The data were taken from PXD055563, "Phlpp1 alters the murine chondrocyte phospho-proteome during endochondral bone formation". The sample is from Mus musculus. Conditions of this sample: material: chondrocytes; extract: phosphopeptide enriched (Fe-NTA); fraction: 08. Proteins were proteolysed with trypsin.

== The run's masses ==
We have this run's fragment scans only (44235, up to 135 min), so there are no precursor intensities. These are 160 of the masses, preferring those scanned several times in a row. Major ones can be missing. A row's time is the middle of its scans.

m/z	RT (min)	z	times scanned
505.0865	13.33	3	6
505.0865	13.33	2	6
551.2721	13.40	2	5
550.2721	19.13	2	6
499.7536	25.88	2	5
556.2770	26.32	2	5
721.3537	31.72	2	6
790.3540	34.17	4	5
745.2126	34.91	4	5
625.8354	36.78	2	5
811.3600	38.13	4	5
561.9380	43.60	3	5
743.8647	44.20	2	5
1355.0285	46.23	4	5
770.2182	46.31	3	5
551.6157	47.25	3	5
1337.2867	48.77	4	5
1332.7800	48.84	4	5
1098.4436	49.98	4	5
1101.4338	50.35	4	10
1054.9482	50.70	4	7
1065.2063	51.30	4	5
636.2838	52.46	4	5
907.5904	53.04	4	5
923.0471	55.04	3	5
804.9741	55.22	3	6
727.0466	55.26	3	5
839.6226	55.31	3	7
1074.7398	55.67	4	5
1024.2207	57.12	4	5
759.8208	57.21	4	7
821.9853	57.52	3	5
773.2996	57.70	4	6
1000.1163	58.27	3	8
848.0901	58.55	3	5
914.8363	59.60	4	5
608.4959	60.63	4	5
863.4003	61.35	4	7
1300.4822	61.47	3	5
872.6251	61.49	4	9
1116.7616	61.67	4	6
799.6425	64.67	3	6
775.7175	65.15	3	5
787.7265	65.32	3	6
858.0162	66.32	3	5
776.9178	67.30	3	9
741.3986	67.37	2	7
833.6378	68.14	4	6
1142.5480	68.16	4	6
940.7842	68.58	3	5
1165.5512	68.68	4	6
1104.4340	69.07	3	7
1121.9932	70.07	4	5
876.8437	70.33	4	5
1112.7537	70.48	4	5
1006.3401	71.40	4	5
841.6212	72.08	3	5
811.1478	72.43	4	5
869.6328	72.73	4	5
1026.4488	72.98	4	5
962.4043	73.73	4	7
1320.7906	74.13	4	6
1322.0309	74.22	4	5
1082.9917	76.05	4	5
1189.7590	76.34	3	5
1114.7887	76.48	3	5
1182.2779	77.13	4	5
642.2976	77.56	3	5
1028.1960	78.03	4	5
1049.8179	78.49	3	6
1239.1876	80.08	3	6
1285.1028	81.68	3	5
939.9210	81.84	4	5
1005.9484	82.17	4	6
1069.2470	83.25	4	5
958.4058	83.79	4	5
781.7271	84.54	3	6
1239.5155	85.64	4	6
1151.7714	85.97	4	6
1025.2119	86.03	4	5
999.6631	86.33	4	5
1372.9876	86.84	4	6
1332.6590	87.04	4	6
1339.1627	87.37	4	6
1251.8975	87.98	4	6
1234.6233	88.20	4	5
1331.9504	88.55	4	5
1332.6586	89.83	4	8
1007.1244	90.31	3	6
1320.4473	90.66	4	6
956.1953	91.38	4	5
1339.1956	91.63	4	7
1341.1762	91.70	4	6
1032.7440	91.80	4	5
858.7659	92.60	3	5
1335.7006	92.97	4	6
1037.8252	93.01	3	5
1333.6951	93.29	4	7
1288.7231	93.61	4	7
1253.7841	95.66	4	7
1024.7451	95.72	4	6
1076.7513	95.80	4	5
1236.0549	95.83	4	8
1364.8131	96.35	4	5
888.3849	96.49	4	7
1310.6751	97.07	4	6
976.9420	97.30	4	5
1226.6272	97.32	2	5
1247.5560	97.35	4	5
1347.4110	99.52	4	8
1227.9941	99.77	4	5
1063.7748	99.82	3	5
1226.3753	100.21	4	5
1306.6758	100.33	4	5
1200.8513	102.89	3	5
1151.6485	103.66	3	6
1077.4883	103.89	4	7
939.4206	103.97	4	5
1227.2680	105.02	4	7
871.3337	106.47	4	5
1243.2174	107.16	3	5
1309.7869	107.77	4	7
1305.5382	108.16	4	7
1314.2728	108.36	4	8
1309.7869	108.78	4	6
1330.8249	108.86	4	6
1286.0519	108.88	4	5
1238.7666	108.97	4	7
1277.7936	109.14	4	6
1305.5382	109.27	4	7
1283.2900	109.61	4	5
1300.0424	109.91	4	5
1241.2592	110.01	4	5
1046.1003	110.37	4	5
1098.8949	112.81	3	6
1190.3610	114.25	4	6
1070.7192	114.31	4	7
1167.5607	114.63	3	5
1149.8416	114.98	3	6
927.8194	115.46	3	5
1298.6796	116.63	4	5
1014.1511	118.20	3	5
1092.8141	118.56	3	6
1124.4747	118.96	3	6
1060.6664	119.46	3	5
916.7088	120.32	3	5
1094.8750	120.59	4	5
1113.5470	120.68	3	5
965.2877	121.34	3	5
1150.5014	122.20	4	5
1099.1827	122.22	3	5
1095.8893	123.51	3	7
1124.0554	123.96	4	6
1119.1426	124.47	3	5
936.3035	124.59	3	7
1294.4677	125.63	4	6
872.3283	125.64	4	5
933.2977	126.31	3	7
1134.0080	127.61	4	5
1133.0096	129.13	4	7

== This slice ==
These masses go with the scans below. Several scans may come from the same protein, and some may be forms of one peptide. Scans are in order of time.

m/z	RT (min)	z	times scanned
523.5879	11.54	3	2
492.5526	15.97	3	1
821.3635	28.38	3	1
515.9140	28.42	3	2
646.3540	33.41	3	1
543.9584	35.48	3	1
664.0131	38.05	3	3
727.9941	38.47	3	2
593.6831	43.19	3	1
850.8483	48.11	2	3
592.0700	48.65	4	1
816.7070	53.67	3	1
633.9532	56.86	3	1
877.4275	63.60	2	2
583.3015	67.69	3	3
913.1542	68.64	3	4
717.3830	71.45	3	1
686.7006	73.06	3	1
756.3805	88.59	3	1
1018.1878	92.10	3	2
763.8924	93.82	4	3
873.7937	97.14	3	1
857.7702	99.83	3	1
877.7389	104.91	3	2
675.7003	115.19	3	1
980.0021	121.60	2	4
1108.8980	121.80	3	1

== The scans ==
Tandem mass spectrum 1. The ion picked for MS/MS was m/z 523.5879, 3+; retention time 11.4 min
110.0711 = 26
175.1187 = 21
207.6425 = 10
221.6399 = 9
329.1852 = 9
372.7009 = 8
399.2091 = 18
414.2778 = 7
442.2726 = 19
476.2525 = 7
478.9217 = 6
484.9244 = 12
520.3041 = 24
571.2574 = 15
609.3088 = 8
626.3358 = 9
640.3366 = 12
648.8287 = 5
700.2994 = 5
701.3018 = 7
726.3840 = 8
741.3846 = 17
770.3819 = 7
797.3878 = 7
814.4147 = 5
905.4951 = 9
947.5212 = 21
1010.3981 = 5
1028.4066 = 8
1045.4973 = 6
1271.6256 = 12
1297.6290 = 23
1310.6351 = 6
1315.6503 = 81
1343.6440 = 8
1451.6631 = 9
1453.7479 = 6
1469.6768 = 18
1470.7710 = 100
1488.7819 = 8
ID: [TMTpro]-SQHSTPS[Phospho]RER, 0.75; or [TMTpro]-SQHST[Phospho]PSRER, 0.20
The fragments leave the site open.
From: Mitogen-activated protein kinase kinase kinase 20 (Map3k20, Q9ESL4)
Ion assignments (top candidate):
* 110.07 = imm H
* 520.30 = b2
* 175.12 = y1
* 640.34 = b3-NH3
* 626.34 = y5-H3PO4
* 329.19 = b3 2+
* 726.38 = b4-H2O
* 372.70 = b4 2+
* 814.41 = y7-H3PO4
* 648.83 = b9-H3PO4 2+

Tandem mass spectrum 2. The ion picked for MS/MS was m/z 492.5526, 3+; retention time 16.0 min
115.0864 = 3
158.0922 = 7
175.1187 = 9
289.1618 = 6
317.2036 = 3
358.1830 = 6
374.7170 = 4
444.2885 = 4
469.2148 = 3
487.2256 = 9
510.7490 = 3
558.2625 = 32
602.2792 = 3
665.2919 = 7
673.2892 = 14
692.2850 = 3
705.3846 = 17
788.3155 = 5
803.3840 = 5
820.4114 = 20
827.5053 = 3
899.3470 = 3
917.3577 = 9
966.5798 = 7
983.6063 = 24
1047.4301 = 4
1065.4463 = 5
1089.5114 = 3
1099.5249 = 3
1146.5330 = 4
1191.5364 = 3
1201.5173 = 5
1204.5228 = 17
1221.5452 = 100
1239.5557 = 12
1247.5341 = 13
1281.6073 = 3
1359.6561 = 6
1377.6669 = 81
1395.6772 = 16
ID: [TMTpro]-REDDAES[Phospho]GGR, 0.99
From: Band 4.1-like protein 1 (Epb41l1, Q9Z2H5)
Ion assignments:
* 558.26 = y6-H3PO4
* 820.41 = b4
* 705.38 = b3
* 673.29 = y7-H3PO4
* 487.23 = y5-H3PO4
* 917.36 = y9-H3PO4
* 175.12 = y1
* 158.09 = y1-NH3
* 358.18 = y4-H3PO4
* 289.16 = y3
* 788.32 = y8-H3PO4
* 803.38 = b4-NH3
* 1146.53 = b8-H3PO4
* 1089.51 = b7-H3PO4
* 602.28 = b9-H3PO4 2+
* 510.75 = b6 2+

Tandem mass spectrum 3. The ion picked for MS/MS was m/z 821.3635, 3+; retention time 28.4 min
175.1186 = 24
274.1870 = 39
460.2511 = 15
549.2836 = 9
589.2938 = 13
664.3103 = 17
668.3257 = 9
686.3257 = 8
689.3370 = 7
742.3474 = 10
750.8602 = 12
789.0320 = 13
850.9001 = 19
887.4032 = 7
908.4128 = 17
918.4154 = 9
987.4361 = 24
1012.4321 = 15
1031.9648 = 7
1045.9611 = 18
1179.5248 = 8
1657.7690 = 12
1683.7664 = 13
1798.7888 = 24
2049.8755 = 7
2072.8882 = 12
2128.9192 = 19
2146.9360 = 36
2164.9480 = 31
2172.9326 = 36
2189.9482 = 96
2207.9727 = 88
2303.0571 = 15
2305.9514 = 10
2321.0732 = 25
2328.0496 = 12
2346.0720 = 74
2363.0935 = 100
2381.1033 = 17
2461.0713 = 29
ID: [TMTpro]-EDDAESGGRRS[Phospho]EAEEGEVR, 0.85; or [TMTpro]-EDDAES[Phospho]GGRRSEAEEGEVR, 0.10
The fragments leave the site open.
From: Band 4.1-like protein 1 (Epb41l1, Q9Z2H5)
Ion assignments (top candidate):
* 274.19 = y2
* 987.44 = y9-H3PO4
* 175.12 = y1
* 850.90 = y16-H3PO4 2+
* 1045.96 = b17-H3PO4 2+
* 664.31 = b3
* 908.41 = y17-H3PO4 2+
* 460.25 = y4
* 589.29 = y5
* 750.86 = y14-H3PO4 2+
* 549.28 = b2
* 918.42 = y8
* 689.34 = b10 2+

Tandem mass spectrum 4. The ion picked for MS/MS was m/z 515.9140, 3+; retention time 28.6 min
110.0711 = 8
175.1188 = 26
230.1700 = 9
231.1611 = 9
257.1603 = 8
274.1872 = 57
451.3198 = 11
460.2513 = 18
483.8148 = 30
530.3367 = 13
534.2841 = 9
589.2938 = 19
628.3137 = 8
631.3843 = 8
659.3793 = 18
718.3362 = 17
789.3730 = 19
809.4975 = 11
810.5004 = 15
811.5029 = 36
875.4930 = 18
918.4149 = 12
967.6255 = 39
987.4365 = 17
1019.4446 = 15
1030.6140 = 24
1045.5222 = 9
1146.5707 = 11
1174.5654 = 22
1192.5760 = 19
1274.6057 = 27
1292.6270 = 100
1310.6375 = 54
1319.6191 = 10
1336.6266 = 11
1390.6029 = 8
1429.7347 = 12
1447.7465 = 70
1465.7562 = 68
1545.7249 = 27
Against scan 3, this peptide measures about 916.35 Da lighter. The peaks in common include that scan's y1, y2, y4, y5 and y8. Moved by the same mass, divided by the ion's charge: scan 3's b10 2+ to 231.16 (b1 2+ here).
ID: [TMTpro]-RS[Phospho]EAEEGEVR, 0.99
From: Band 4.1-like protein 1 (Epb41l1, Q9Z2H5)
Ion assignments:
* 274.19 = y2
* 1545.72 = precursor
* 175.12 = y1
* 1174.57 = b8-H3PO4
* 789.37 = y7
* 589.29 = y5
* 460.25 = y4
* 659.38 = b3-H3PO4
* 987.44 = y9-H3PO4
* 718.34 = y6
* 530.34 = b2-H3PO4
* 918.41 = y8
* 231.16 = b1 2+
* 1045.52 = b7-H3PO4
* 628.31 = b2
* 257.16 = y2-NH3

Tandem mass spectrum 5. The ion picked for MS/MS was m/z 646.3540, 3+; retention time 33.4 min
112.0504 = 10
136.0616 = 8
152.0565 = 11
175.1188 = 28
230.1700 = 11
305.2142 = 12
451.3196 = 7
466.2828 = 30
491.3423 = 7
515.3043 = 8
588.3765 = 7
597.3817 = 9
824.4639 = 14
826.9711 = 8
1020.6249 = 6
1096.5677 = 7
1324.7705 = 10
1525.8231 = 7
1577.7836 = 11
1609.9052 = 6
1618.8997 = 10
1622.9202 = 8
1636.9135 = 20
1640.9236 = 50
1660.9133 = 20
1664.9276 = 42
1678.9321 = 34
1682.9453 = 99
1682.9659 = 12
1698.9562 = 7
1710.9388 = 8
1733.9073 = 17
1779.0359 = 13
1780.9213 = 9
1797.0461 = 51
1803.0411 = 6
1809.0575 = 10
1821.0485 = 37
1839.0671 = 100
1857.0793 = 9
ID: [TMTpro]-K[TMTpro]SGSISSS[Phospho]PSRR, 0.25; or [TMTpro]-K[TMTpro]SGSISS[Phospho]SPSRR, 0.10; or [TMTpro]-K[TMTpro]S[Phospho]GSISSSPSRR, 0.10; or [TMTpro]-K[TMTpro]SGSIS[Phospho]SSPSRR, 0.05
The fragments leave the site open.
From: Delta(14)-sterol reductase LBR (Lbr, Q3U9G9), if the peptide is right
Ion assignments (top candidate):
* 1664.93 = b11-H3PO4
* 175.12 = y1
* 305.21 = intact tag
* 1324.77 = b8-H3PO4
* 515.30 = y4

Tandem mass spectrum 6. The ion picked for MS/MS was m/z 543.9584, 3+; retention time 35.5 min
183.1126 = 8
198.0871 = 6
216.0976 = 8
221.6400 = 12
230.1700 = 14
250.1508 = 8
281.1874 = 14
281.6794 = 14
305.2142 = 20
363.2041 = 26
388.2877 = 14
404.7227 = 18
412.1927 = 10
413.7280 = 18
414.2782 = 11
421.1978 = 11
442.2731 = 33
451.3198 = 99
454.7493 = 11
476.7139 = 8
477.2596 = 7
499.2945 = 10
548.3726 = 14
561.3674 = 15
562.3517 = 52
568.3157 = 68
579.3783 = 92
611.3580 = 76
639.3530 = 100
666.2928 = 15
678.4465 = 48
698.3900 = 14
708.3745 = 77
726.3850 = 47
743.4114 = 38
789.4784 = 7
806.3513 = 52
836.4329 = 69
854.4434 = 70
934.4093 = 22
ID: [TMTpro]-HGS[Phospho]ASQVQK[TMTpro], 0.95
From: Neurofibromin (Nf1, Q04690)
Ion assignments:
* 639.35 = b4-H3PO4
* 451.32 = y1
* 579.38 = y2
* 854.44 = b6-H3PO4
* 568.32 = b3-H3PO4
* 562.35 = y2-NH3
* 806.35 = b5-H2O
* 678.45 = y3
* 726.39 = b5-H3PO4
* 442.27 = b1
* 934.41 = b6-H2O
* 305.21 = intact tag
* 666.29 = b3
* 561.37 = y2-H2O
* 281.68 = y2-NH3 2+
* 221.64 = b1 2+
* 414.28 = a1
* 499.29 = b2
* 476.71 = b6 2+
* 250.15 = b2 2+
* 216.10 = internal SQ
* 789.48 = y4-NH3
* 477.26 = b7-H3PO4 2+
* 198.09 = internal SQ-H2O

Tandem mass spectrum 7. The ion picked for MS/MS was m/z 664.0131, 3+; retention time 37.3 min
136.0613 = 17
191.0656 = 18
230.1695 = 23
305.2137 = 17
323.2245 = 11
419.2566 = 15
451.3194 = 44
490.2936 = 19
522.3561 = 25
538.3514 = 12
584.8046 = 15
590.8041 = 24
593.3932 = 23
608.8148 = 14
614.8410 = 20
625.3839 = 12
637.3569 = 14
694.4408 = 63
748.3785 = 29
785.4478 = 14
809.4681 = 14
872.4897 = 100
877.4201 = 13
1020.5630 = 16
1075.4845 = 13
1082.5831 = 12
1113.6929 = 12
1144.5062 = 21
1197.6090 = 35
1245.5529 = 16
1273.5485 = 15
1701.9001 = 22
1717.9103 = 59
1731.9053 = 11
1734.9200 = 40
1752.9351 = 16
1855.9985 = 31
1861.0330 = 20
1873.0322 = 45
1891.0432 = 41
ID: [TMTpro]-RPSASSPNN[Deamidated]T[Phospho]AAK[TMTpro], 0.25; or [TMTpro]-RPSASSPN[Deamidated]NT[Phospho]AAK[TMTpro], 0.10
From: Lysine-specific demethylase PHF2 (Phf2, Q9WTU0), if the peptide is right
Ion assignments (top candidate):
* 872.49 = b6-H2O
* 451.32 = y1
* 522.36 = y2
* 593.39 = y3
* 305.21 = intact tag
* 785.45 = b5-H2O
* 608.81 = b9 2+

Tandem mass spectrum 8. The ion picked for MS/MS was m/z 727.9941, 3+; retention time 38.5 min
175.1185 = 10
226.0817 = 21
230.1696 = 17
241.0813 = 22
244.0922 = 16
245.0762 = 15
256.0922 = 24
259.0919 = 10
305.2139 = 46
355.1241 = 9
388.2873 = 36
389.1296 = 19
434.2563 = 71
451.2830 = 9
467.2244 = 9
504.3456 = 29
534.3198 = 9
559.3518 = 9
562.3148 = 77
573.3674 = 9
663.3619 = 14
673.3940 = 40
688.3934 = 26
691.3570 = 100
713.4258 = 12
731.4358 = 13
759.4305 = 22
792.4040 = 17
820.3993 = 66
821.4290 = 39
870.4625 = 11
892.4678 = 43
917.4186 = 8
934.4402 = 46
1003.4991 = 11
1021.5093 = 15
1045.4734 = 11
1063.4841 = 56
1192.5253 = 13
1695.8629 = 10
ID: [TMTpro]-EQEENEEAK[TMTpro]S[Phospho]GED, 0.99
From: Gamma-synuclein (Sncg, Q9Z0F7)
Ion assignments:
* 691.36 = b3
* 562.31 = b2
* 434.26 = b1
* 820.40 = b4
* 1063.48 = b6
* 305.21 = intact tag
* 934.44 = b5
* 892.47 = y6-H3PO4
* 821.43 = y5-H3PO4
* 504.35 = internal AK[TMTpro]
* 241.08 = internal EE-H2O
* 226.08 = internal EN-H2O
* 389.13 = y4-H3PO4
* 792.40 = a4
* 244.09 = internal EN
* 245.08 = y2-H2O
* 1021.51 = y7-H3PO4
* 663.36 = a3
* 1192.53 = b7
* 1045.47 = b6-H2O
* 259.09 = internal EE
* 1695.86 = b9
* 534.32 = a2
* 917.42 = b5-NH3

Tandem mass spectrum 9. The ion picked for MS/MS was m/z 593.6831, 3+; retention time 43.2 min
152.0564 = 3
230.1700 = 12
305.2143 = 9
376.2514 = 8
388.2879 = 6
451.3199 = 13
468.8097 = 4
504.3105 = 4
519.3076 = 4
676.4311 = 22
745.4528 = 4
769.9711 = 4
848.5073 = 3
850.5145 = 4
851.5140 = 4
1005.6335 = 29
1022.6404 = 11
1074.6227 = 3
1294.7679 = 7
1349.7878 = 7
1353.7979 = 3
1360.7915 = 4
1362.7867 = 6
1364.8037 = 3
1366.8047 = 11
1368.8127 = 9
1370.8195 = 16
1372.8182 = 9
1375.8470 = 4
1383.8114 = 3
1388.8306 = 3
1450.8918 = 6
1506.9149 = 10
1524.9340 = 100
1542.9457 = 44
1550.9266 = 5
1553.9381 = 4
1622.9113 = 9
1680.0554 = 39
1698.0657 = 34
ID: [TMTpro]-AQK[TMTpro]S[Phospho]PQK[TMTpro], 0.99
From: Band 4.1-like protein 1 (Epb41l1, Q9Z2H5)
Ion assignments:
* 1005.63 = b4-H3PO4
* 676.43 = y3
* 451.32 = y1
* 305.21 = intact tag
* 376.25 = b1
* 468.81 = b3 2+
* 745.45 = y4-H3PO4
* 504.31 = b2

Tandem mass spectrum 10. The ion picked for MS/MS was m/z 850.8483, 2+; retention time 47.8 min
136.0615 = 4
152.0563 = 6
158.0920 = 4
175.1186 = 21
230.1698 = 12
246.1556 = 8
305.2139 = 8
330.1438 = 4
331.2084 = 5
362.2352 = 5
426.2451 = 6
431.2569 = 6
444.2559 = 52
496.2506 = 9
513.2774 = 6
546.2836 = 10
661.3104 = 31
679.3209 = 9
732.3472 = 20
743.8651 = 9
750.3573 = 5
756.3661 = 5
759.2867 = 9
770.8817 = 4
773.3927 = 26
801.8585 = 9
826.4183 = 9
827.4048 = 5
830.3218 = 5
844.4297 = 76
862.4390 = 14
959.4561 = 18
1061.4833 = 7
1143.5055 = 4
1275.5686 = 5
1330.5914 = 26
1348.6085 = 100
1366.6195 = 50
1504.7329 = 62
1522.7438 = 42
ID: [TMTpro]-GS[Phospho]DDAPYS[Phospho]PTAR, 0.99
From: Lysine-specific demethylase PHF2 (Phf2, Q9WTU0)
Ion assignments:
* 844.43 = y8-H3PO4
* 444.26 = y4
* 661.31 = b4-H3PO4
* 773.39 = y7-H3PO4
* 175.12 = y1
* 732.35 = b5-H3PO4
* 959.46 = y9-H3PO4
* 546.28 = b3-H3PO4
* 759.29 = b4
* 801.86 = precursor-H3PO4 2+
* 305.21 = intact tag
* 246.16 = y2
* 431.26 = b2-H3PO4
* 513.28 = y5-H3PO4
* 426.25 = y4-H2O
* 362.24 = b1
* 830.32 = b5
* 158.09 = y1-NH3

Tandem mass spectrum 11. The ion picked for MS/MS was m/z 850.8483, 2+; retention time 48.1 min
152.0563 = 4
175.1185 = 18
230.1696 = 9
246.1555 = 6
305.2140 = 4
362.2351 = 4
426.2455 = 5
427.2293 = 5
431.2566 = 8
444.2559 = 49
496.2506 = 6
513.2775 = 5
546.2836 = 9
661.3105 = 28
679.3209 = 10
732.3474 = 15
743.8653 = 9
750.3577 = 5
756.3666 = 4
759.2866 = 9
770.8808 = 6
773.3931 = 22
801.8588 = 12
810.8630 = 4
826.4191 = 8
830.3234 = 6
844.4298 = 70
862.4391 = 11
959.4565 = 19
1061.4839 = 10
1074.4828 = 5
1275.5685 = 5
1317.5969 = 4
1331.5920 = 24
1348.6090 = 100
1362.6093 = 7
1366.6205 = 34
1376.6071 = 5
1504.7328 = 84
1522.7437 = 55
Same precursor as scan 10 and at about the same time. Recurring here: that scan's b1, b4, b5, y1, y2 and y4.
ID: [TMTpro]-GS[Phospho]DDAPYS[Phospho]PTAR, 0.99
From: Lysine-specific demethylase PHF2 (Phf2, Q9WTU0)
Ion assignments:
* 844.43 = y8-H3PO4
* 444.26 = y4
* 661.31 = b4-H3PO4
* 773.39 = y7-H3PO4
* 959.46 = y9-H3PO4
* 175.12 = y1
* 732.35 = b5-H3PO4
* 801.86 = precursor-H3PO4 2+
* 546.28 = b3-H3PO4
* 759.29 = b4
* 431.26 = b2-H3PO4
* 830.32 = b5
* 246.16 = y2
* 513.28 = y5-H3PO4
* 426.25 = y4-H2O
* 1074.48 = y10-H3PO4
* 427.23 = y4-NH3
* 362.24 = b1
* 305.21 = intact tag

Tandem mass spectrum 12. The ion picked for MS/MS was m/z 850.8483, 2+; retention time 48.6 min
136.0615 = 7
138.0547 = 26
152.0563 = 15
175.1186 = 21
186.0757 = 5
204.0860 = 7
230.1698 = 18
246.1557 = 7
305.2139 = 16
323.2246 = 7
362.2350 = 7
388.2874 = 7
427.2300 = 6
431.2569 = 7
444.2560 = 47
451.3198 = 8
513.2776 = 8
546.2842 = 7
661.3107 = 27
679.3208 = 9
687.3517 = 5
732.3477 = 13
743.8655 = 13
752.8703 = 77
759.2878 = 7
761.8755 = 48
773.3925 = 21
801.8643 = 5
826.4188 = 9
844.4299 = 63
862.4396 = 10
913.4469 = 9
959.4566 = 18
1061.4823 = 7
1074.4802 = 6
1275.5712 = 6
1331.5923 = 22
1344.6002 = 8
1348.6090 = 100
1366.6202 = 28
The same precursor as scan 10. The peaks in common include that scan's b1, b4, y1, y2 and y4.
ID: [TMTpro]-GS[Phospho]DDAPYS[Phospho]PTAR, 0.99
From: Lysine-specific demethylase PHF2 (Phf2, Q9WTU0)
Ion assignments:
* 844.43 = y8-H3PO4
* 444.26 = y4
* 661.31 = b4-H3PO4
* 175.12 = y1
* 773.39 = y7-H3PO4
* 959.46 = y9-H3PO4
* 305.21 = intact tag
* 732.35 = b5-H3PO4
* 513.28 = y5-H3PO4
* 246.16 = y2
* 431.26 = b2-H3PO4
* 362.24 = b1
* 546.28 = b3-H3PO4
* 759.29 = b4
* 1074.48 = y10-H3PO4
* 427.23 = y4-NH3
* 801.86 = precursor-H3PO4 2+

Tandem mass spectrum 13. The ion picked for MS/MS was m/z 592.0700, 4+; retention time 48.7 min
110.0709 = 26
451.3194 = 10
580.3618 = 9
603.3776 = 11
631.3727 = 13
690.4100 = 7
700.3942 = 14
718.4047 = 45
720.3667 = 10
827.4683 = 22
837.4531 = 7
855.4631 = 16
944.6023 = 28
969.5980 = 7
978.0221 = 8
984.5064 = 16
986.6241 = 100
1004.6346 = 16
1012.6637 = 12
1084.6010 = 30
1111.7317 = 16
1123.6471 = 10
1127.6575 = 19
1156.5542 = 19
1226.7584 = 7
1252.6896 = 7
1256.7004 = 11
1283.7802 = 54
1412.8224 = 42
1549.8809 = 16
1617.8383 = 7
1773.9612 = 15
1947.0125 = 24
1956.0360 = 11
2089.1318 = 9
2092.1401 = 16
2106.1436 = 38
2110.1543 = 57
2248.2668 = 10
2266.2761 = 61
ID: [TMTpro]-S[Phospho]VSASHEGDVK[TMTpro]EK[TMTpro], 0.65; or [TMTpro]-SVS[Phospho]ASHEGDVK[TMTpro]EK[TMTpro], 0.25; or [TMTpro]-SVSAS[Phospho]HEGDVK[TMTpro]EK[TMTpro], 0.10
The fragments leave the site open.
From: Delta(14)-sterol reductase LBR (Lbr, Q3U9G9)
Ion assignments (top candidate):
* 1283.78 = y6
* 718.40 = b5-H3PO4
* 1412.82 = y7
* 110.07 = imm H
* 1156.55 = b9-H3PO4
* 855.46 = b6-H3PO4
* 1549.88 = y8
* 1111.73 = y4
* 984.51 = b7-H3PO4
* 631.37 = b4-H3PO4
* 1012.66 = y3
* 451.32 = y1
* 580.36 = y2
* 1226.76 = y5

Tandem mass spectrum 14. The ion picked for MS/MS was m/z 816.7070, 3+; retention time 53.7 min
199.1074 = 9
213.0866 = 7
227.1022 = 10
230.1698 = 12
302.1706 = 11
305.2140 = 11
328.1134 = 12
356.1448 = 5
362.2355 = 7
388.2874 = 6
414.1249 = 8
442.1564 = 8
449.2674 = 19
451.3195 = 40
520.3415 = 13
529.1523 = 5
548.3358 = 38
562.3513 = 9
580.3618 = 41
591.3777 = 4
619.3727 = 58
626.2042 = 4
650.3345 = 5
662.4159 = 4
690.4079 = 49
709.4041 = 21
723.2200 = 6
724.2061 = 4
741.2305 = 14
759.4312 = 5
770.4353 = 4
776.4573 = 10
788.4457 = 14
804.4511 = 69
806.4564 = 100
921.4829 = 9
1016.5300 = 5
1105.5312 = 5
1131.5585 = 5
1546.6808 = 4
ID: [TMTpro]-GSVAANPDDNS[Phospho]DDPEEK[TMTpro], 0.99
From: Testis-specific Y-encoded-like protein 2 (Tspyl2, Q7TQI8)
Ion assignments:
* 806.46 = y4
* 804.45 = b6
* 619.37 = b4
* 690.41 = b5
* 580.36 = y2
* 451.32 = y1
* 548.34 = b3
* 709.40 = y3
* 449.27 = b2
* 788.45 = y4-H2O
* 520.34 = a3
* 328.11 = internal PDD
* 305.21 = intact tag
* 227.10 = internal PE
* 776.46 = a6
* 921.48 = y5
* 562.35 = y2-H2O
* 199.11 = internal PE-CO
* 442.16 = internal NPDD
* 213.09 = internal PD
* 362.24 = b1
* 1016.53 = b8
* 1131.56 = b9
* 1105.53 = y7-H3PO4
* 356.14 = internal PEE
* 662.42 = a5
* 1546.68 = y11-H3PO4
* 591.38 = a4

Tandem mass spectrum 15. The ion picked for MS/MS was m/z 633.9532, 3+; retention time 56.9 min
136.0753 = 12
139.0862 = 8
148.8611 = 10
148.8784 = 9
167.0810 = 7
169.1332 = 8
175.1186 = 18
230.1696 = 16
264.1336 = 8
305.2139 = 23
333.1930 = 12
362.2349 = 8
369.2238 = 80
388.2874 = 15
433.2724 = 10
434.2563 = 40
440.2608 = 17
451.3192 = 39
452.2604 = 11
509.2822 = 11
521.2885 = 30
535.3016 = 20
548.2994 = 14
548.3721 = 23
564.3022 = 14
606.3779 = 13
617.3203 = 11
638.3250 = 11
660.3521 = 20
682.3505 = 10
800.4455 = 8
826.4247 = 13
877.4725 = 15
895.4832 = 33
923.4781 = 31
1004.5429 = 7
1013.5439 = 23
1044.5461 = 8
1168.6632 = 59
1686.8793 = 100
ID: [TMTpro]-EEPPS[Phospho]PVETT[Phospho]PPR, 0.90
From: Lysine-specific demethylase PHF2 (Phf2, Q9WTU0)
Ion assignments:
* 369.22 = y3
* 434.26 = b1
* 923.48 = b6-H3PO4
* 305.21 = intact tag
* 535.30 = a2
* 660.35 = b3
* 175.12 = y1
* 826.42 = b5-H3PO4
* 452.26 = y4-H3PO4
* 682.35 = y6-H3PO4

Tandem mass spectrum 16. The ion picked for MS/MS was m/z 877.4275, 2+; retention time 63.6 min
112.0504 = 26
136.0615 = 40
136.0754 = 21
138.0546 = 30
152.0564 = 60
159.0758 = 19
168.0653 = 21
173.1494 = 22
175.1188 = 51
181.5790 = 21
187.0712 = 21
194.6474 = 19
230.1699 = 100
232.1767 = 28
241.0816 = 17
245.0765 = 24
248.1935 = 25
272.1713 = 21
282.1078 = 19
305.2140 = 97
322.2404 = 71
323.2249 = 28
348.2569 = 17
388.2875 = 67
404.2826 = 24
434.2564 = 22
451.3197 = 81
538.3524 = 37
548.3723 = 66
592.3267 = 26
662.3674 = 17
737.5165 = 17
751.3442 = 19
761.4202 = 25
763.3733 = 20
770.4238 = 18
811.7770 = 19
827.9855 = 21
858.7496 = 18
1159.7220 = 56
ID: no confident match

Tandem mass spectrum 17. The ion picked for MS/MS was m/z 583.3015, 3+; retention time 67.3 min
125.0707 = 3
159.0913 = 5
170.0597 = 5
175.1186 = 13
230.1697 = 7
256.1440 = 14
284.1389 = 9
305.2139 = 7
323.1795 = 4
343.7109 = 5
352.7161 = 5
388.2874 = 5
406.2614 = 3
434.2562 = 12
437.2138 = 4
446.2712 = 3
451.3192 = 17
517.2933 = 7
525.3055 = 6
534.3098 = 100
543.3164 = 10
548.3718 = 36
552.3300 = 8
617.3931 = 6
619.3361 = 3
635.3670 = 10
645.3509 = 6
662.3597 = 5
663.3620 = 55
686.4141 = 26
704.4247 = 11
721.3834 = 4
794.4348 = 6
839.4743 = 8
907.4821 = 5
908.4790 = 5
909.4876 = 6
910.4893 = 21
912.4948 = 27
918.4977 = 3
ID: [TMTpro]-ETQPWSS[Phospho]PK[TMTpro], 0.90; or [TMTpro]-ETQPWS[Phospho]SPK[TMTpro], 0.05
The fragments leave the site open.
From: Neurofibromin (Nf1, Q04690)
Ion assignments (top candidate):
* 663.36 = b3
* 548.37 = y2
* 451.32 = y1
* 434.26 = b1
* 704.42 = y4-H3PO4
* 635.37 = a3
* 517.29 = b2-H2O
* 305.21 = intact tag
* 645.35 = b3-H2O
* 617.39 = y3-H3PO4
* 159.09 = imm W
* 352.72 = y4-H3PO4 2+
* 406.26 = a1

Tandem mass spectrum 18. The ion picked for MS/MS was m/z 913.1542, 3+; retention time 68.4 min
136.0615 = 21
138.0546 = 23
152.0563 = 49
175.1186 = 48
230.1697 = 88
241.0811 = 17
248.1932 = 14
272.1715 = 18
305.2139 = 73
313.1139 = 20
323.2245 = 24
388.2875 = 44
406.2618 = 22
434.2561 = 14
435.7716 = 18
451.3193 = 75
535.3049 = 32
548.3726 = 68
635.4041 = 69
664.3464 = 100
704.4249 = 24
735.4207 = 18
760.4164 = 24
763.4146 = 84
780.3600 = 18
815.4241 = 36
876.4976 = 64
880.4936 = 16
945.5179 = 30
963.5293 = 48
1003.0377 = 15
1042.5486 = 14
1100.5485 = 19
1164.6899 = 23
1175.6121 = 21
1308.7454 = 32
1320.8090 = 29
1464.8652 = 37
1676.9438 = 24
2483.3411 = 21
ID: [TMTpro]-TEEVLSPDGSPSK[TMTpro]S[Phospho]PSK[TMTpro], 0.95
From: Gamma-adducin (Add3, Q9QYB5)
Ion assignments:
* 664.35 = b3
* 763.41 = b4
* 451.32 = y1
* 305.21 = intact tag
* 635.40 = y3
* 876.50 = b5
* 963.53 = b6
* 1464.87 = y9-H3PO4
* 535.30 = b2
* 945.52 = b6-H2O
* 1320.81 = y7-H3PO4
* 1676.94 = y11-H3PO4
* 704.42 = y4-H3PO4
* 406.26 = b1
* 1175.61 = b8
* 1100.55 = b15 2+
* 735.42 = a4
* 880.49 = precursor-H3PO4 3+
* 1003.04 = b14-H3PO4 2+

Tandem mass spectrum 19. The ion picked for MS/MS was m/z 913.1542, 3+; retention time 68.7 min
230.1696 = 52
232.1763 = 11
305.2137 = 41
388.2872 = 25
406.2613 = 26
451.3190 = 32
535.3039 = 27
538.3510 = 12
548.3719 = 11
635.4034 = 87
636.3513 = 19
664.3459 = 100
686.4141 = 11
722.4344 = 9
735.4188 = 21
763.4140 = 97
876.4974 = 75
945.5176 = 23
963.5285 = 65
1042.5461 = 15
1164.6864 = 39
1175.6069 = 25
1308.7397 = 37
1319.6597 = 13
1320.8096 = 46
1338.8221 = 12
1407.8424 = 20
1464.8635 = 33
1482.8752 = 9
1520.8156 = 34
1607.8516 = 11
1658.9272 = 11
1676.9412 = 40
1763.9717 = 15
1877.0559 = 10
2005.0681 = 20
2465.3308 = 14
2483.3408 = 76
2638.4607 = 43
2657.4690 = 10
The same precursor as scan 18 and at about the same time. A modification may sit on another residue here, which would move the fragments between the two sites. Shared peaks include that scan's b2, b3, b4, b5, b6, b8, y1 and y3.
ID: [TMTpro]-TEEVLSPDGSPS[Phospho]K[TMTpro]SPSK[TMTpro], 0.55; or [TMTpro]-TEEVLSPDGS[Phospho]PSK[TMTpro]SPSK[TMTpro], 0.25; or [TMTpro]-TEEVLSPDGSPSK[TMTpro]S[Phospho]PSK[TMTpro], 0.20
The fragments leave the site open.
From: Gamma-adducin (Add3, Q9QYB5)
Ion assignments (top candidate):
* 664.35 = b3
* 763.41 = b4
* 635.40 = y3
* 876.50 = b5
* 963.53 = b6
* 1320.81 = y7-H3PO4
* 305.21 = intact tag
* 1676.94 = y11-H3PO4
* 1464.86 = y9-H3PO4
* 451.32 = y1
* 535.30 = b2
* 406.26 = b1
* 1175.61 = b8
* 945.52 = b6-H2O
* 735.42 = a4
* 1407.84 = y8-H3PO4
* 2005.07 = b14-H3PO4
* 636.35 = a3
* 1763.97 = y12-H3PO4
* 1319.66 = b10
* 538.35 = y2
* 1877.06 = y13-H3PO4
* 722.43 = y4

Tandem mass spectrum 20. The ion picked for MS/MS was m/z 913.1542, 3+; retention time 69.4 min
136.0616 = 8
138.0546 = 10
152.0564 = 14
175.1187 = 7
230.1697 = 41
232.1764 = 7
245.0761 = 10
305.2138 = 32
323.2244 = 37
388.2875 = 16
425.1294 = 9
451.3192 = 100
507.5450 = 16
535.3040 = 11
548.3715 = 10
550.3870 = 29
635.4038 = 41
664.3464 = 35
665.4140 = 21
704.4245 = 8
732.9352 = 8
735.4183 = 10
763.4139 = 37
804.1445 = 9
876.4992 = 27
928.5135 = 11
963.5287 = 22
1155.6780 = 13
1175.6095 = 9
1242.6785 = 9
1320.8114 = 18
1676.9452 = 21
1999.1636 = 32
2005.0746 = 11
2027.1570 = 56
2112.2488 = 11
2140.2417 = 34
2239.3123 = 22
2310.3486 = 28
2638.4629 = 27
The same precursor as scan 18. Shared peaks include scan 18's b2, b3, b4, b5, b6, b8, y1 and y3.
ID: [TMTpro]-TEEVLSPDGSPSK[TMTpro]S[Phospho]PSK[TMTpro], 0.90
From: Gamma-adducin (Add3, Q9QYB5)
Ion assignments:
* 451.32 = y1
* 635.40 = y3
* 763.41 = b4
* 664.35 = b3
* 305.21 = intact tag
* 876.50 = b5
* 963.53 = b6
* 1676.95 = y11-H3PO4
* 1320.81 = y7-H3PO4
* 2005.07 = b14-H3PO4
* 535.30 = b2
* 735.42 = a4
* 1175.61 = b8
* 704.42 = y4-H3PO4
* 732.94 = y9-H3PO4 2+

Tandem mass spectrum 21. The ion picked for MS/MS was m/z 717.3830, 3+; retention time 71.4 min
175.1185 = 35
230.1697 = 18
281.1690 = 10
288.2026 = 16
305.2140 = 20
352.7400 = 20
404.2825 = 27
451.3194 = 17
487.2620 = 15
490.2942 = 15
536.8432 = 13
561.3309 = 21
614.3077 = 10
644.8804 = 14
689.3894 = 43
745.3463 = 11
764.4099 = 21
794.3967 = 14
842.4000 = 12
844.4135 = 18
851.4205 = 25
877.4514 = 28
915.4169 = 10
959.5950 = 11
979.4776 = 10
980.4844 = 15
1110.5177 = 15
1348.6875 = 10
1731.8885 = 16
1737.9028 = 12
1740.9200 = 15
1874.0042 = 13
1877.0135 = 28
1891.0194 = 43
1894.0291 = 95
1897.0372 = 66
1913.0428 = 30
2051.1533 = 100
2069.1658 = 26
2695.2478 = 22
ID: [TMTpro]-SGSLDSELSVS[Phospho]PK[TMTpro]R, 0.70; or [TMTpro]-SGSLDSELS[Phospho]VSPK[TMTpro]R, 0.20
The fragments leave the site open.
From: A-kinase anchor protein 13 (Akap13, E9Q394)
Ion assignments (top candidate):
* 175.12 = y1
* 764.41 = b5
* 352.74 = y3 2+
* 305.21 = intact tag
* 980.48 = b7
* 1740.92 = y13-H2O
* 644.88 = y9-H3PO4 2+
* 536.84 = y7-H3PO4 2+
* 959.60 = y6-H3PO4
* 1348.69 = b11-H3PO4
Likely interfering peptide: [TMTpro]-AGGAQMGVMQGPMGPM[Oxidation]GPR (3+), giving b3 490.29, b4 561.33, b5 689.39, b7 877.45, y9 915.42

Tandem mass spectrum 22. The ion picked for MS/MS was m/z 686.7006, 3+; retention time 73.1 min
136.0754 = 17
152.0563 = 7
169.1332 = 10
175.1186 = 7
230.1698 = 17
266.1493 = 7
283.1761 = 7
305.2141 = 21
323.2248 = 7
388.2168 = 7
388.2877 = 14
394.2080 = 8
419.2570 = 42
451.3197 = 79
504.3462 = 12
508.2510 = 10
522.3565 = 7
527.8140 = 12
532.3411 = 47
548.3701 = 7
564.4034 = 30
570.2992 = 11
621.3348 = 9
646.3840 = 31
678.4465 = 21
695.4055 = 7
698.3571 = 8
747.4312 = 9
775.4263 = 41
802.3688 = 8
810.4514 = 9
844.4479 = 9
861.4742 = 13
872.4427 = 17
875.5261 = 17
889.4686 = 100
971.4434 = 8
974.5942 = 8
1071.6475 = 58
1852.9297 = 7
ID: [TMTpro]-NINENPVS[Phospho]QNLK[TMTpro], 0.99
From: Breast cancer type 1 susceptibility protein homolog (Brca1, P48754)
Ion assignments:
* 889.47 = b5
* 451.32 = y1
* 1071.65 = y7-H3PO4
* 532.34 = b2
* 419.26 = b1
* 775.43 = b4
* 646.38 = b3
* 564.40 = y2
* 678.45 = y3
* 305.21 = intact tag
* 875.53 = y5-H3PO4
* 872.44 = b5-NH3
* 861.47 = a5
* 504.35 = a2
* 747.43 = a4
* 974.59 = y6-H3PO4

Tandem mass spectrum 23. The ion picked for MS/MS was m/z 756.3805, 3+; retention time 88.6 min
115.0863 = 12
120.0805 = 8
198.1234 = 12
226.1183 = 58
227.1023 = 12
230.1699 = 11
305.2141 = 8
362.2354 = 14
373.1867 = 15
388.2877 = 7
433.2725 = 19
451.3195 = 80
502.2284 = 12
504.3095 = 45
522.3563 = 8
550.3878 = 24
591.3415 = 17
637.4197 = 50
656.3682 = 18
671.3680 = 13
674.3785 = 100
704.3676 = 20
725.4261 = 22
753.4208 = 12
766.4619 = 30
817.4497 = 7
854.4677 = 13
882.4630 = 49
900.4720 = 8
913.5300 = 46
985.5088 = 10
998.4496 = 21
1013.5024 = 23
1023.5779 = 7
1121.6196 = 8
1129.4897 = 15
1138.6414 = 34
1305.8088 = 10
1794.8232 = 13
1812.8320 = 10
ID: [TMTpro]-GAC[Trioxidation]STPEMPQFESVK[TMTpro], 0.85
From: Band 4.1-like protein 1 (Epb41l1, Q9Z2H5)
Ion assignments:
* 451.32 = y1
* 637.42 = y3
* 913.53 = y5
* 1138.64 = y7
* 766.46 = y4
* 550.39 = y2
* 998.45 = b7
* 433.27 = b2
* 373.19 = internal PQF
* 1129.49 = b8
* 362.24 = b1
* 502.23 = internal PQFE
* 305.21 = intact tag
* 120.08 = imm F
* 1121.62 = y7-NH3
* 1023.58 = y6-H2O

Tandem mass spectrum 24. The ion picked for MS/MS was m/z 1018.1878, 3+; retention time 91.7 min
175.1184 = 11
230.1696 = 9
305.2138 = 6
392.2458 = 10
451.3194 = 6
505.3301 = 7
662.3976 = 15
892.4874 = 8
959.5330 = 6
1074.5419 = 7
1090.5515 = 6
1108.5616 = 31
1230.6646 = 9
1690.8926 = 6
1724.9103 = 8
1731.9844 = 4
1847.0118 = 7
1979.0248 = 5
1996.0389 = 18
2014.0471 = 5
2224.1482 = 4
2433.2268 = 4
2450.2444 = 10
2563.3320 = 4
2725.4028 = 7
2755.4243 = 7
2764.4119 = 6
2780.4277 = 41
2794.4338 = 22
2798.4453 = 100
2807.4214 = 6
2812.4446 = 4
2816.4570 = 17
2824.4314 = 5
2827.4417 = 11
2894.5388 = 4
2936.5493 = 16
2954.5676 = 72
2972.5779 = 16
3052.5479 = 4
ID: [TMTpro]-SLPELDRDK[TMTpro]S[Phospho]DSETEGLVFAR, 0.98
From: a variant or close relative of Band 4.1-like protein 1 (Epb41l1, Q9Z2H5)
Ion assignments:
* 1108.56 = y10
* 1996.04 = y15-H3PO4
* 662.40 = y6
* 175.12 = y1
* 392.25 = b1
* 2450.24 = y19-H3PO4
* 1230.66 = b8
* 1724.91 = y13-H3PO4
* 892.49 = y8
* 505.33 = b2
* 1847.01 = b11-H3PO4
* 959.53 = b6
* 1090.55 = y10-H2O
* 305.21 = intact tag
* 3052.55 = precursor
* 2224.15 = y17-H3PO4
* 2563.33 = y20-H3PO4
* 1731.98 = b10-H3PO4

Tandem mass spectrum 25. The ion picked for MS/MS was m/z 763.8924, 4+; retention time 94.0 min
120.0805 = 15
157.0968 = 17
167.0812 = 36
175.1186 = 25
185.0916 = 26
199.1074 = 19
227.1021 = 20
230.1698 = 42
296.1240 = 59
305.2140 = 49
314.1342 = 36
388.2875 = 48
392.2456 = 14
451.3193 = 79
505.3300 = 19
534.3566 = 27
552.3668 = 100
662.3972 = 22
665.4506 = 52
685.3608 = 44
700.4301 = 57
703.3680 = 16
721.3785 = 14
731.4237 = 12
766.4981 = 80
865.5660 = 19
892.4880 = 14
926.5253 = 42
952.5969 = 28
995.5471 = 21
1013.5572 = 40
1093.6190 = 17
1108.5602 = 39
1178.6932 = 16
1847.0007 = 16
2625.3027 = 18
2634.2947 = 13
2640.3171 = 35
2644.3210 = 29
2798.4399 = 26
Same neutral mass as scan 24, in a different charge state, but 2 min later. The peaks in common include scan 24's b1, b2, y1, y6, y8 and y10.
ID: [TMTpro]-SLPELDRDK[TMTpro]S[Phospho]DSETEGLVFAR, 0.90
From: a variant or close relative of Band 4.1-like protein 1 (Epb41l1, Q9Z2H5)
Ion assignments:
* 305.21 = intact tag
* 1108.56 = y10
* 175.12 = y1
* 662.40 = y6
* 505.33 = b2
* 1847.00 = b11-H3PO4
* 120.08 = imm F
* 892.49 = y8
* 392.25 = b1
* 731.42 = b4

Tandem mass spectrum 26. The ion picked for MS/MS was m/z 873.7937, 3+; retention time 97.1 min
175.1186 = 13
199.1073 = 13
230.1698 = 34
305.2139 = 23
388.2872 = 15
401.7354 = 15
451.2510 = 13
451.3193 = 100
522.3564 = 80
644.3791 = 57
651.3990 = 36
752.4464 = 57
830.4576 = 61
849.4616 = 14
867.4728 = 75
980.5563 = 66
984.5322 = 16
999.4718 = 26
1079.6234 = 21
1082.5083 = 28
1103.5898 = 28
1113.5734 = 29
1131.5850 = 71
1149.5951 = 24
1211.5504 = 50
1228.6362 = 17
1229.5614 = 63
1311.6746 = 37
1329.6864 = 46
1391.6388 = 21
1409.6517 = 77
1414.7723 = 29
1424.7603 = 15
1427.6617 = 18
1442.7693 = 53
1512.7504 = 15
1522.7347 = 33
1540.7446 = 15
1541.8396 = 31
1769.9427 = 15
ID: [TMTpro]-RNS[Phospho]WATEPTLVLDTEAK[TMTpro], 0.99
From: Apolipoprotein B receptor (Apobr, Q8VBT6)
Ion assignments:
* 451.32 = y1
* 522.36 = y2
* 1409.65 = b9-H2O
* 867.47 = y5
* 1131.59 = b7-H3PO4
* 980.56 = y6
* 1229.56 = b7
* 830.46 = b4-H3PO4
* 644.38 = b3-H3PO4
* 752.45 = y4
* 1442.77 = b10-H3PO4
* 1211.55 = b7-H2O
* 1329.69 = b9-H3PO4
* 651.40 = y3
* 1522.73 = b10-H2O
* 1541.84 = b11-H3PO4
* 1082.51 = b6-H2O
* 999.47 = b5
* 305.21 = intact tag
* 1079.62 = y7
* 1427.66 = b9
* 1228.64 = b8-H3PO4
* 1769.94 = b13-H3PO4
* 1540.74 = b10
* 1512.75 = a10
* 849.46 = y5-H2O
* 451.25 = b5-H3PO4 2+
* 199.11 = internal PT

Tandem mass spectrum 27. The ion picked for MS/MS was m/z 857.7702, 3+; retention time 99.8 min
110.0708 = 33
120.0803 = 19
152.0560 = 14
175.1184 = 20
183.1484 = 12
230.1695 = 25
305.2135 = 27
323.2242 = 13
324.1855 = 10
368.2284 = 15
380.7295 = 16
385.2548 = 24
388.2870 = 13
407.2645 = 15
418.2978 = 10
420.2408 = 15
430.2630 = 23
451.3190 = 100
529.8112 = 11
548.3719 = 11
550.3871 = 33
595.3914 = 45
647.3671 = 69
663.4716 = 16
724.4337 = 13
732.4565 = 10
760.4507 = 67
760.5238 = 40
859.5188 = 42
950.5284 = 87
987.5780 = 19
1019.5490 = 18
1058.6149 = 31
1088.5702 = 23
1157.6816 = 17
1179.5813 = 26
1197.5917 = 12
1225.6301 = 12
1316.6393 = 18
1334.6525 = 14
ID: [TMTpro]-DLNLVQAVHC[Carbamidomethyl]S[Phospho]PEEPIPIR, 0.99
From: Serine/threonine-protein kinase Nek1 (Nek1, P51954)
Ion assignments:
* 950.53 = y8
* 647.37 = b3
* 760.45 = b4
* 595.39 = y5
* 859.52 = b5
* 110.07 = imm H
* 1058.61 = b7
* 305.21 = intact tag
* 1179.58 = y10-H3PO4
* 385.25 = y3
* 175.12 = y1
* 987.58 = b6
* 1019.55 = y9-H3PO4
* 1316.64 = y11-H3PO4
* 1157.68 = b8
* 368.23 = y3-NH3
* 420.24 = b1
* 724.43 = y6
* 732.46 = a4

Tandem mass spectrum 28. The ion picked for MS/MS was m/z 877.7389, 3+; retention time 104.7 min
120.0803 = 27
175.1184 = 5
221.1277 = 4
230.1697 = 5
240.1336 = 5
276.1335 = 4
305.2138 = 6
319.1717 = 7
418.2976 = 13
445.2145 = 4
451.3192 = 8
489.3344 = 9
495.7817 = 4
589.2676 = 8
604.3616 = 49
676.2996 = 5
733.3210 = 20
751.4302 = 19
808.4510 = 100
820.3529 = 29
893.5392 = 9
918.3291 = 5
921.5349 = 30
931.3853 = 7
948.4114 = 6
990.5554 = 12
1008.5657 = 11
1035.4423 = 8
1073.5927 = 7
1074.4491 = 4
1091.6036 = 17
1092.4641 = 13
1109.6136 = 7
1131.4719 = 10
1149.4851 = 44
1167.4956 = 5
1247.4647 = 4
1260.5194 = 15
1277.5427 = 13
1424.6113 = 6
ID: [TMTpro]-LADFGLSTFQGGSQSGSGSGS[Phospho]GSR, 0.85; or [TMTpro]-LADFGLSTFQGGSQSGSGS[Phospho]GSGSR, 0.10; or [TMTpro]-LADFGLSTFQGGSQSGSGSGSGS[Phospho]R, 0.05
The fragments leave the site open.
From: Receptor-interacting serine/threonine-protein kinase 3 (Ripk3, Q9QZL0)
Ion assignments (top candidate):
* 808.45 = b5
* 604.36 = b3
* 1149.49 = y14-H3PO4
* 921.53 = b6
* 820.35 = y10-H3PO4
* 120.08 = imm F
* 733.32 = y9-H3PO4
* 751.43 = b4
* 1091.60 = b8-H2O
* 1277.54 = y15-H3PO4
* 1092.46 = y13-H3PO4
* 418.30 = b1
* 990.56 = b7-H2O
* 1008.57 = b7
* 893.54 = a6
* 489.33 = b2
* 589.27 = y7-H3PO4
* 1035.44 = y12-H3PO4
* 1109.61 = b8
* 319.17 = y3
* 305.21 = intact tag
* 1424.61 = y16-H3PO4
* 948.41 = y11-H3PO4
* 175.12 = y1
* 918.33 = y10
* 676.30 = y8-H3PO4
* 276.13 = internal FQ
* 445.21 = y5-H3PO4
* 1247.46 = y14

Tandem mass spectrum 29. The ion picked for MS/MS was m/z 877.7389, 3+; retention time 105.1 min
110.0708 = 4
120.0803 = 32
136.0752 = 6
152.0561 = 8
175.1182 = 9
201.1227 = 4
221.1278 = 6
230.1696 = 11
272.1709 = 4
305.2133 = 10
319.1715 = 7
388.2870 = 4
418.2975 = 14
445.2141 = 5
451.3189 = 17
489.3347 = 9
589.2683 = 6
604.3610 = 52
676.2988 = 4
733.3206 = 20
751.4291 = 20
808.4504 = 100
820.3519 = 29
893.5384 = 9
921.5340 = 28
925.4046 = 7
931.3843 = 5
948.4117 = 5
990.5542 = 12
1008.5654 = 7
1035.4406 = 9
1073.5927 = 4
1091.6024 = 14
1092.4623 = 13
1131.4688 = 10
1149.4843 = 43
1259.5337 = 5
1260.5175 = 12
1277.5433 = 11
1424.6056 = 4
Same precursor as scan 28 and at about the same time. Recurring here: that scan's b2, b3, b4, b5, b6, b7, y1 and y3.
ID: [TMTpro]-LADFGLSTFQGGSQSGSGSGS[Phospho]GSR, 0.85; or [TMTpro]-LADFGLSTFQGGSQSGSGS[Phospho]GSGSR, 0.10; or [TMTpro]-LADFGLSTFQGGSQSGSGSGSGS[Phospho]R, 0.05
The fragments leave the site open.
From: Receptor-interacting serine/threonine-protein kinase 3 (Ripk3, Q9QZL0)
Ion assignments (top candidate):
* 808.45 = b5
* 604.36 = b3
* 1149.48 = y14-H3PO4
* 120.08 = imm F
* 820.35 = y10-H3PO4
* 921.53 = b6
* 733.32 = y9-H3PO4
* 751.43 = b4
* 418.30 = b1
* 1091.60 = b8-H2O
* 1092.46 = y13-H3PO4
* 990.55 = b7-H2O
* 1277.54 = y15-H3PO4
* 305.21 = intact tag
* 1035.44 = y12-H3PO4
* 175.12 = y1
* 893.54 = a6
* 489.33 = b2
* 1008.57 = b7
* 319.17 = y3
* 589.27 = y7-H3PO4
* 948.41 = y11-H3PO4
* 445.21 = y5-H3PO4
* 1424.61 = y16-H3PO4
* 201.12 = internal LS
* 676.30 = y8-H3PO4

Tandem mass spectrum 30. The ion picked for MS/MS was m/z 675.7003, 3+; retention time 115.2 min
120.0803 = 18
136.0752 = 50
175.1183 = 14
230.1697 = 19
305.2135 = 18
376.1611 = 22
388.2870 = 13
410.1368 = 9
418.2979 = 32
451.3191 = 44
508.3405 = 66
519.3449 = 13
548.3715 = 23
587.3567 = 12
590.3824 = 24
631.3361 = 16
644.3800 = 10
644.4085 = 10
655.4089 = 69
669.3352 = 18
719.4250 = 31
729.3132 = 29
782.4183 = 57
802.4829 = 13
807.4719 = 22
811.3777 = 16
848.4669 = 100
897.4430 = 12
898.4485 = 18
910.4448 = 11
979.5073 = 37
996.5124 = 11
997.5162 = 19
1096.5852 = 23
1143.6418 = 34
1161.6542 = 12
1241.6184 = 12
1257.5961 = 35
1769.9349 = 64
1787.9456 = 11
ID: [TMTpro]-ITAEEMYDIFGK[TMTpro], 0.99
From: Splicing factor 3B subunit 6 (Sf3b6, P59708)
Ion assignments:
* 848.47 = b5
* 655.41 = y3
* 508.34 = y2
* 136.08 = imm Y
* 451.32 = y1
* 979.51 = b6
* 1257.60 = b8
* 418.30 = b1
* 719.43 = b4
* 590.38 = b3
* 305.21 = intact tag
* 120.08 = imm F
* 519.34 = b2
* 410.14 = internal MYD

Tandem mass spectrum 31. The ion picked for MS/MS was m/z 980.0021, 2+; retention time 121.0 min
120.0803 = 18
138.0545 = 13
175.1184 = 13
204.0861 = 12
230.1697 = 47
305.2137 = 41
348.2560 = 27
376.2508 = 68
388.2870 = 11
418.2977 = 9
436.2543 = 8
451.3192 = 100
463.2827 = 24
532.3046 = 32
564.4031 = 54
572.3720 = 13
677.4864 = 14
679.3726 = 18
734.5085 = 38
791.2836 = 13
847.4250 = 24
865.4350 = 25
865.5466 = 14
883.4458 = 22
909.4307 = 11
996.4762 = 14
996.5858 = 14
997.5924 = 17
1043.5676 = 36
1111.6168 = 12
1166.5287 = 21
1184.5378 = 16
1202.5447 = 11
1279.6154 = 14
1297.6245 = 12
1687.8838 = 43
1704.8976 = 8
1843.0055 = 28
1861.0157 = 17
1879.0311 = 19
ID: [TMTpro]-ASS[Phospho]FADMMGILK[TMTpro], 0.99
From: Mitochondrial fission regulator 1-like (Mtfr1l, Q9CWE0)
Ion assignments:
* 451.32 = y1
* 376.25 = b1
* 564.40 = y2
* 305.21 = intact tag
* 734.51 = y4
* 532.30 = b3-H3PO4
* 348.26 = a1
* 865.44 = b6-H3PO4
* 463.28 = b2
* 679.37 = b4-H3PO4
* 120.08 = imm F
* 997.59 = y6 isotope
* 1184.54 = b9-H3PO4
* 677.49 = y3
* 996.48 = b7-H3PO4
* 996.59 = y6
* 865.55 = y5
* 1111.62 = y7
* 1297.62 = b10-H3PO4

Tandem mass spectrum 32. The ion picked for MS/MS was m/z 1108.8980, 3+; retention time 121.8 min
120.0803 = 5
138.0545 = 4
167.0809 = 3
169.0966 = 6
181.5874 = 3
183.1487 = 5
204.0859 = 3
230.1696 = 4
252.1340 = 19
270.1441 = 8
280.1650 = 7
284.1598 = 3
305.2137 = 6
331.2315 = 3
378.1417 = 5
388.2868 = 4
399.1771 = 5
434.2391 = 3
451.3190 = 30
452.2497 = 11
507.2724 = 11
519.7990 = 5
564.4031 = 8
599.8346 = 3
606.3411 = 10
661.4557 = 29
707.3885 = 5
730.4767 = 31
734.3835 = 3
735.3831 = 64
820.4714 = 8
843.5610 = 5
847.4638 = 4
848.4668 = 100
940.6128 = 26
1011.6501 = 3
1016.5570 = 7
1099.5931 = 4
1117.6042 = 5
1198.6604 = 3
ID: [TMTpro]-SDVEIPATVTAFSFEDDSAPLS[Phospho]PLK[TMTpro], 0.99
From: Gamma-adducin (Add3, Q9QYB5)
Ion assignments:
* 848.47 = b5
* 735.38 = b4
* 730.48 = y4-H3PO4
* 451.32 = y1
* 661.46 = y3
* 940.61 = y6-H3PO4
* 252.13 = internal PAT-H2O
* 507.27 = b2
* 606.34 = b3
* 270.14 = internal PAT
* 820.47 = a5
* 564.40 = y2
* 1016.56 = b7
* 305.21 = intact tag
* 169.10 = internal PA
* 120.08 = imm F
* 519.80 = y6 2+
* 1117.60 = b8
* 707.39 = a4
* 843.56 = y5-H3PO4
* 378.14 = internal PLS[Phospho]
* 1099.59 = b8-H2O
* 1198.66 = b9-H2O
* 331.23 = y3 2+
* 1011.65 = y7-H3PO4

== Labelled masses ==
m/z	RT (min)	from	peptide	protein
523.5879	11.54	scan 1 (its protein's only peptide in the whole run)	[TMTpro]-SQHSTPS[Phospho]RER (site uncertain)	Map3k20 (rests on one peptide)
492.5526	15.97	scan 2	[TMTpro]-REDDAES[Phospho]GGR	Epb41l1
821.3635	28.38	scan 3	[TMTpro]-EDDAESGGRRS[Phospho]EAEEGEVR (site uncertain)	Epb41l1
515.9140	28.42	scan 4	[TMTpro]-RS[Phospho]EAEEGEVR	Epb41l1
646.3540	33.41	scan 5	[TMTpro]-K[TMTpro]SGSISSS[Phospho]PSRR (only a guess)	Lbr, if the peptide is right
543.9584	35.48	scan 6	[TMTpro]-HGS[Phospho]ASQVQK[TMTpro]	Nf1
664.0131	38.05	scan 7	[TMTpro]-RPSASSPNN[Deamidated]T[Phospho]AAK[TMTpro] (only a guess)	Phf2, if the peptide is right
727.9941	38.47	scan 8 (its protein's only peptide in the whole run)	[TMTpro]-EQEENEEAK[TMTpro]S[Phospho]GED	Sncg (rests on one peptide)
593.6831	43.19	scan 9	[TMTpro]-AQK[TMTpro]S[Phospho]PQK[TMTpro]	Epb41l1
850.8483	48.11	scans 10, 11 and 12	[TMTpro]-GS[Phospho]DDAPYS[Phospho]PTAR	Phf2
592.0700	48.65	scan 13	[TMTpro]-S[Phospho]VSASHEGDVK[TMTpro]EK[TMTpro] (site uncertain)	Lbr
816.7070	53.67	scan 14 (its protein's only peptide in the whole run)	[TMTpro]-GSVAANPDDNS[Phospho]DDPEEK[TMTpro]	Tspyl2 (rests on one peptide)
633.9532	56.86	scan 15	[TMTpro]-EEPPS[Phospho]PVETT[Phospho]PPR	Phf2
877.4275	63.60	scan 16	unknown	-
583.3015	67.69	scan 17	[TMTpro]-ETQPWSS[Phospho]PK[TMTpro] (site uncertain)	Nf1
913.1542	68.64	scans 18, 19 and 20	[TMTpro]-TEEVLSPDGSPSK[TMTpro]S[Phospho]PSK[TMTpro]	Add3
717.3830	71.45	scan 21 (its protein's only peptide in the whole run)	[TMTpro]-SGSLDSELSVS[Phospho]PK[TMTpro]R (site uncertain)	Akap13 (rests on one peptide)
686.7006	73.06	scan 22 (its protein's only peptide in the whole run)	[TMTpro]-NINENPVS[Phospho]QNLK[TMTpro]	Brca1 (rests on one peptide)
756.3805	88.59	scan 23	[TMTpro]-GAC[Trioxidation]STPEMPQFESVK[TMTpro]	Epb41l1
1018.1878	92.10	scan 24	[TMTpro]-SLPELDRDK[TMTpro]S[Phospho]DSETEGLVFAR	a variant or close relative of Epb41l1
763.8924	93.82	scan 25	[TMTpro]-SLPELDRDK[TMTpro]S[Phospho]DSETEGLVFAR	a variant or close relative of Epb41l1
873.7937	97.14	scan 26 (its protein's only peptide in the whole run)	[TMTpro]-RNS[Phospho]WATEPTLVLDTEAK[TMTpro]	Apobr (rests on one peptide)
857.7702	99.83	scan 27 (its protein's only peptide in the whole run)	[TMTpro]-DLNLVQAVHC[Carbamidomethyl]S[Phospho]PEEPIPIR	Nek1 (rests on one peptide)
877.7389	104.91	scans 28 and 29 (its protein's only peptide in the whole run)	[TMTpro]-LADFGLSTFQGGSQSGSGSGS[Phospho]GSR (site uncertain)	Ripk3 (rests on one peptide)
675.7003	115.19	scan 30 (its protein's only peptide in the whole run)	[TMTpro]-ITAEEMYDIFGK[TMTpro]	Sf3b6 (rests on one peptide)
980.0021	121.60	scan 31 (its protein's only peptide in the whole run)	[TMTpro]-ASS[Phospho]FADMMGILK[TMTpro]	Mtfr1l (rests on one peptide)
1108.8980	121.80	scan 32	[TMTpro]-SDVEIPATVTAFSFEDDSAPLS[Phospho]PLK[TMTpro]	Add3

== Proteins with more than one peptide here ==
- Scans 2, 3, 4, 9, 23, 24 and 25: 6 peptides of Band 4.1-like protein 1 (Epb41l1, Q9Z2H5) or of its close relatives.
- Scans 6 and 17: 2 peptides of Neurofibromin (Nf1, Q04690). These scans cover residues 2492-2500 and 2817-2825 of its 2841 residues.
- Scans 10, 11, 12 and 15: 2 peptides of Lysine-specific demethylase PHF2 (Phf2, Q9WTU0). These scans cover residues 470-482 and 892-903 of its 1096 residues. Scan 7 may belong here too.
- Scans 18, 19, 20 and 32: 2 peptides of Gamma-adducin (Add3, Q9QYB5). These scans cover residues 402-426 and 668-684 of its 706 residues.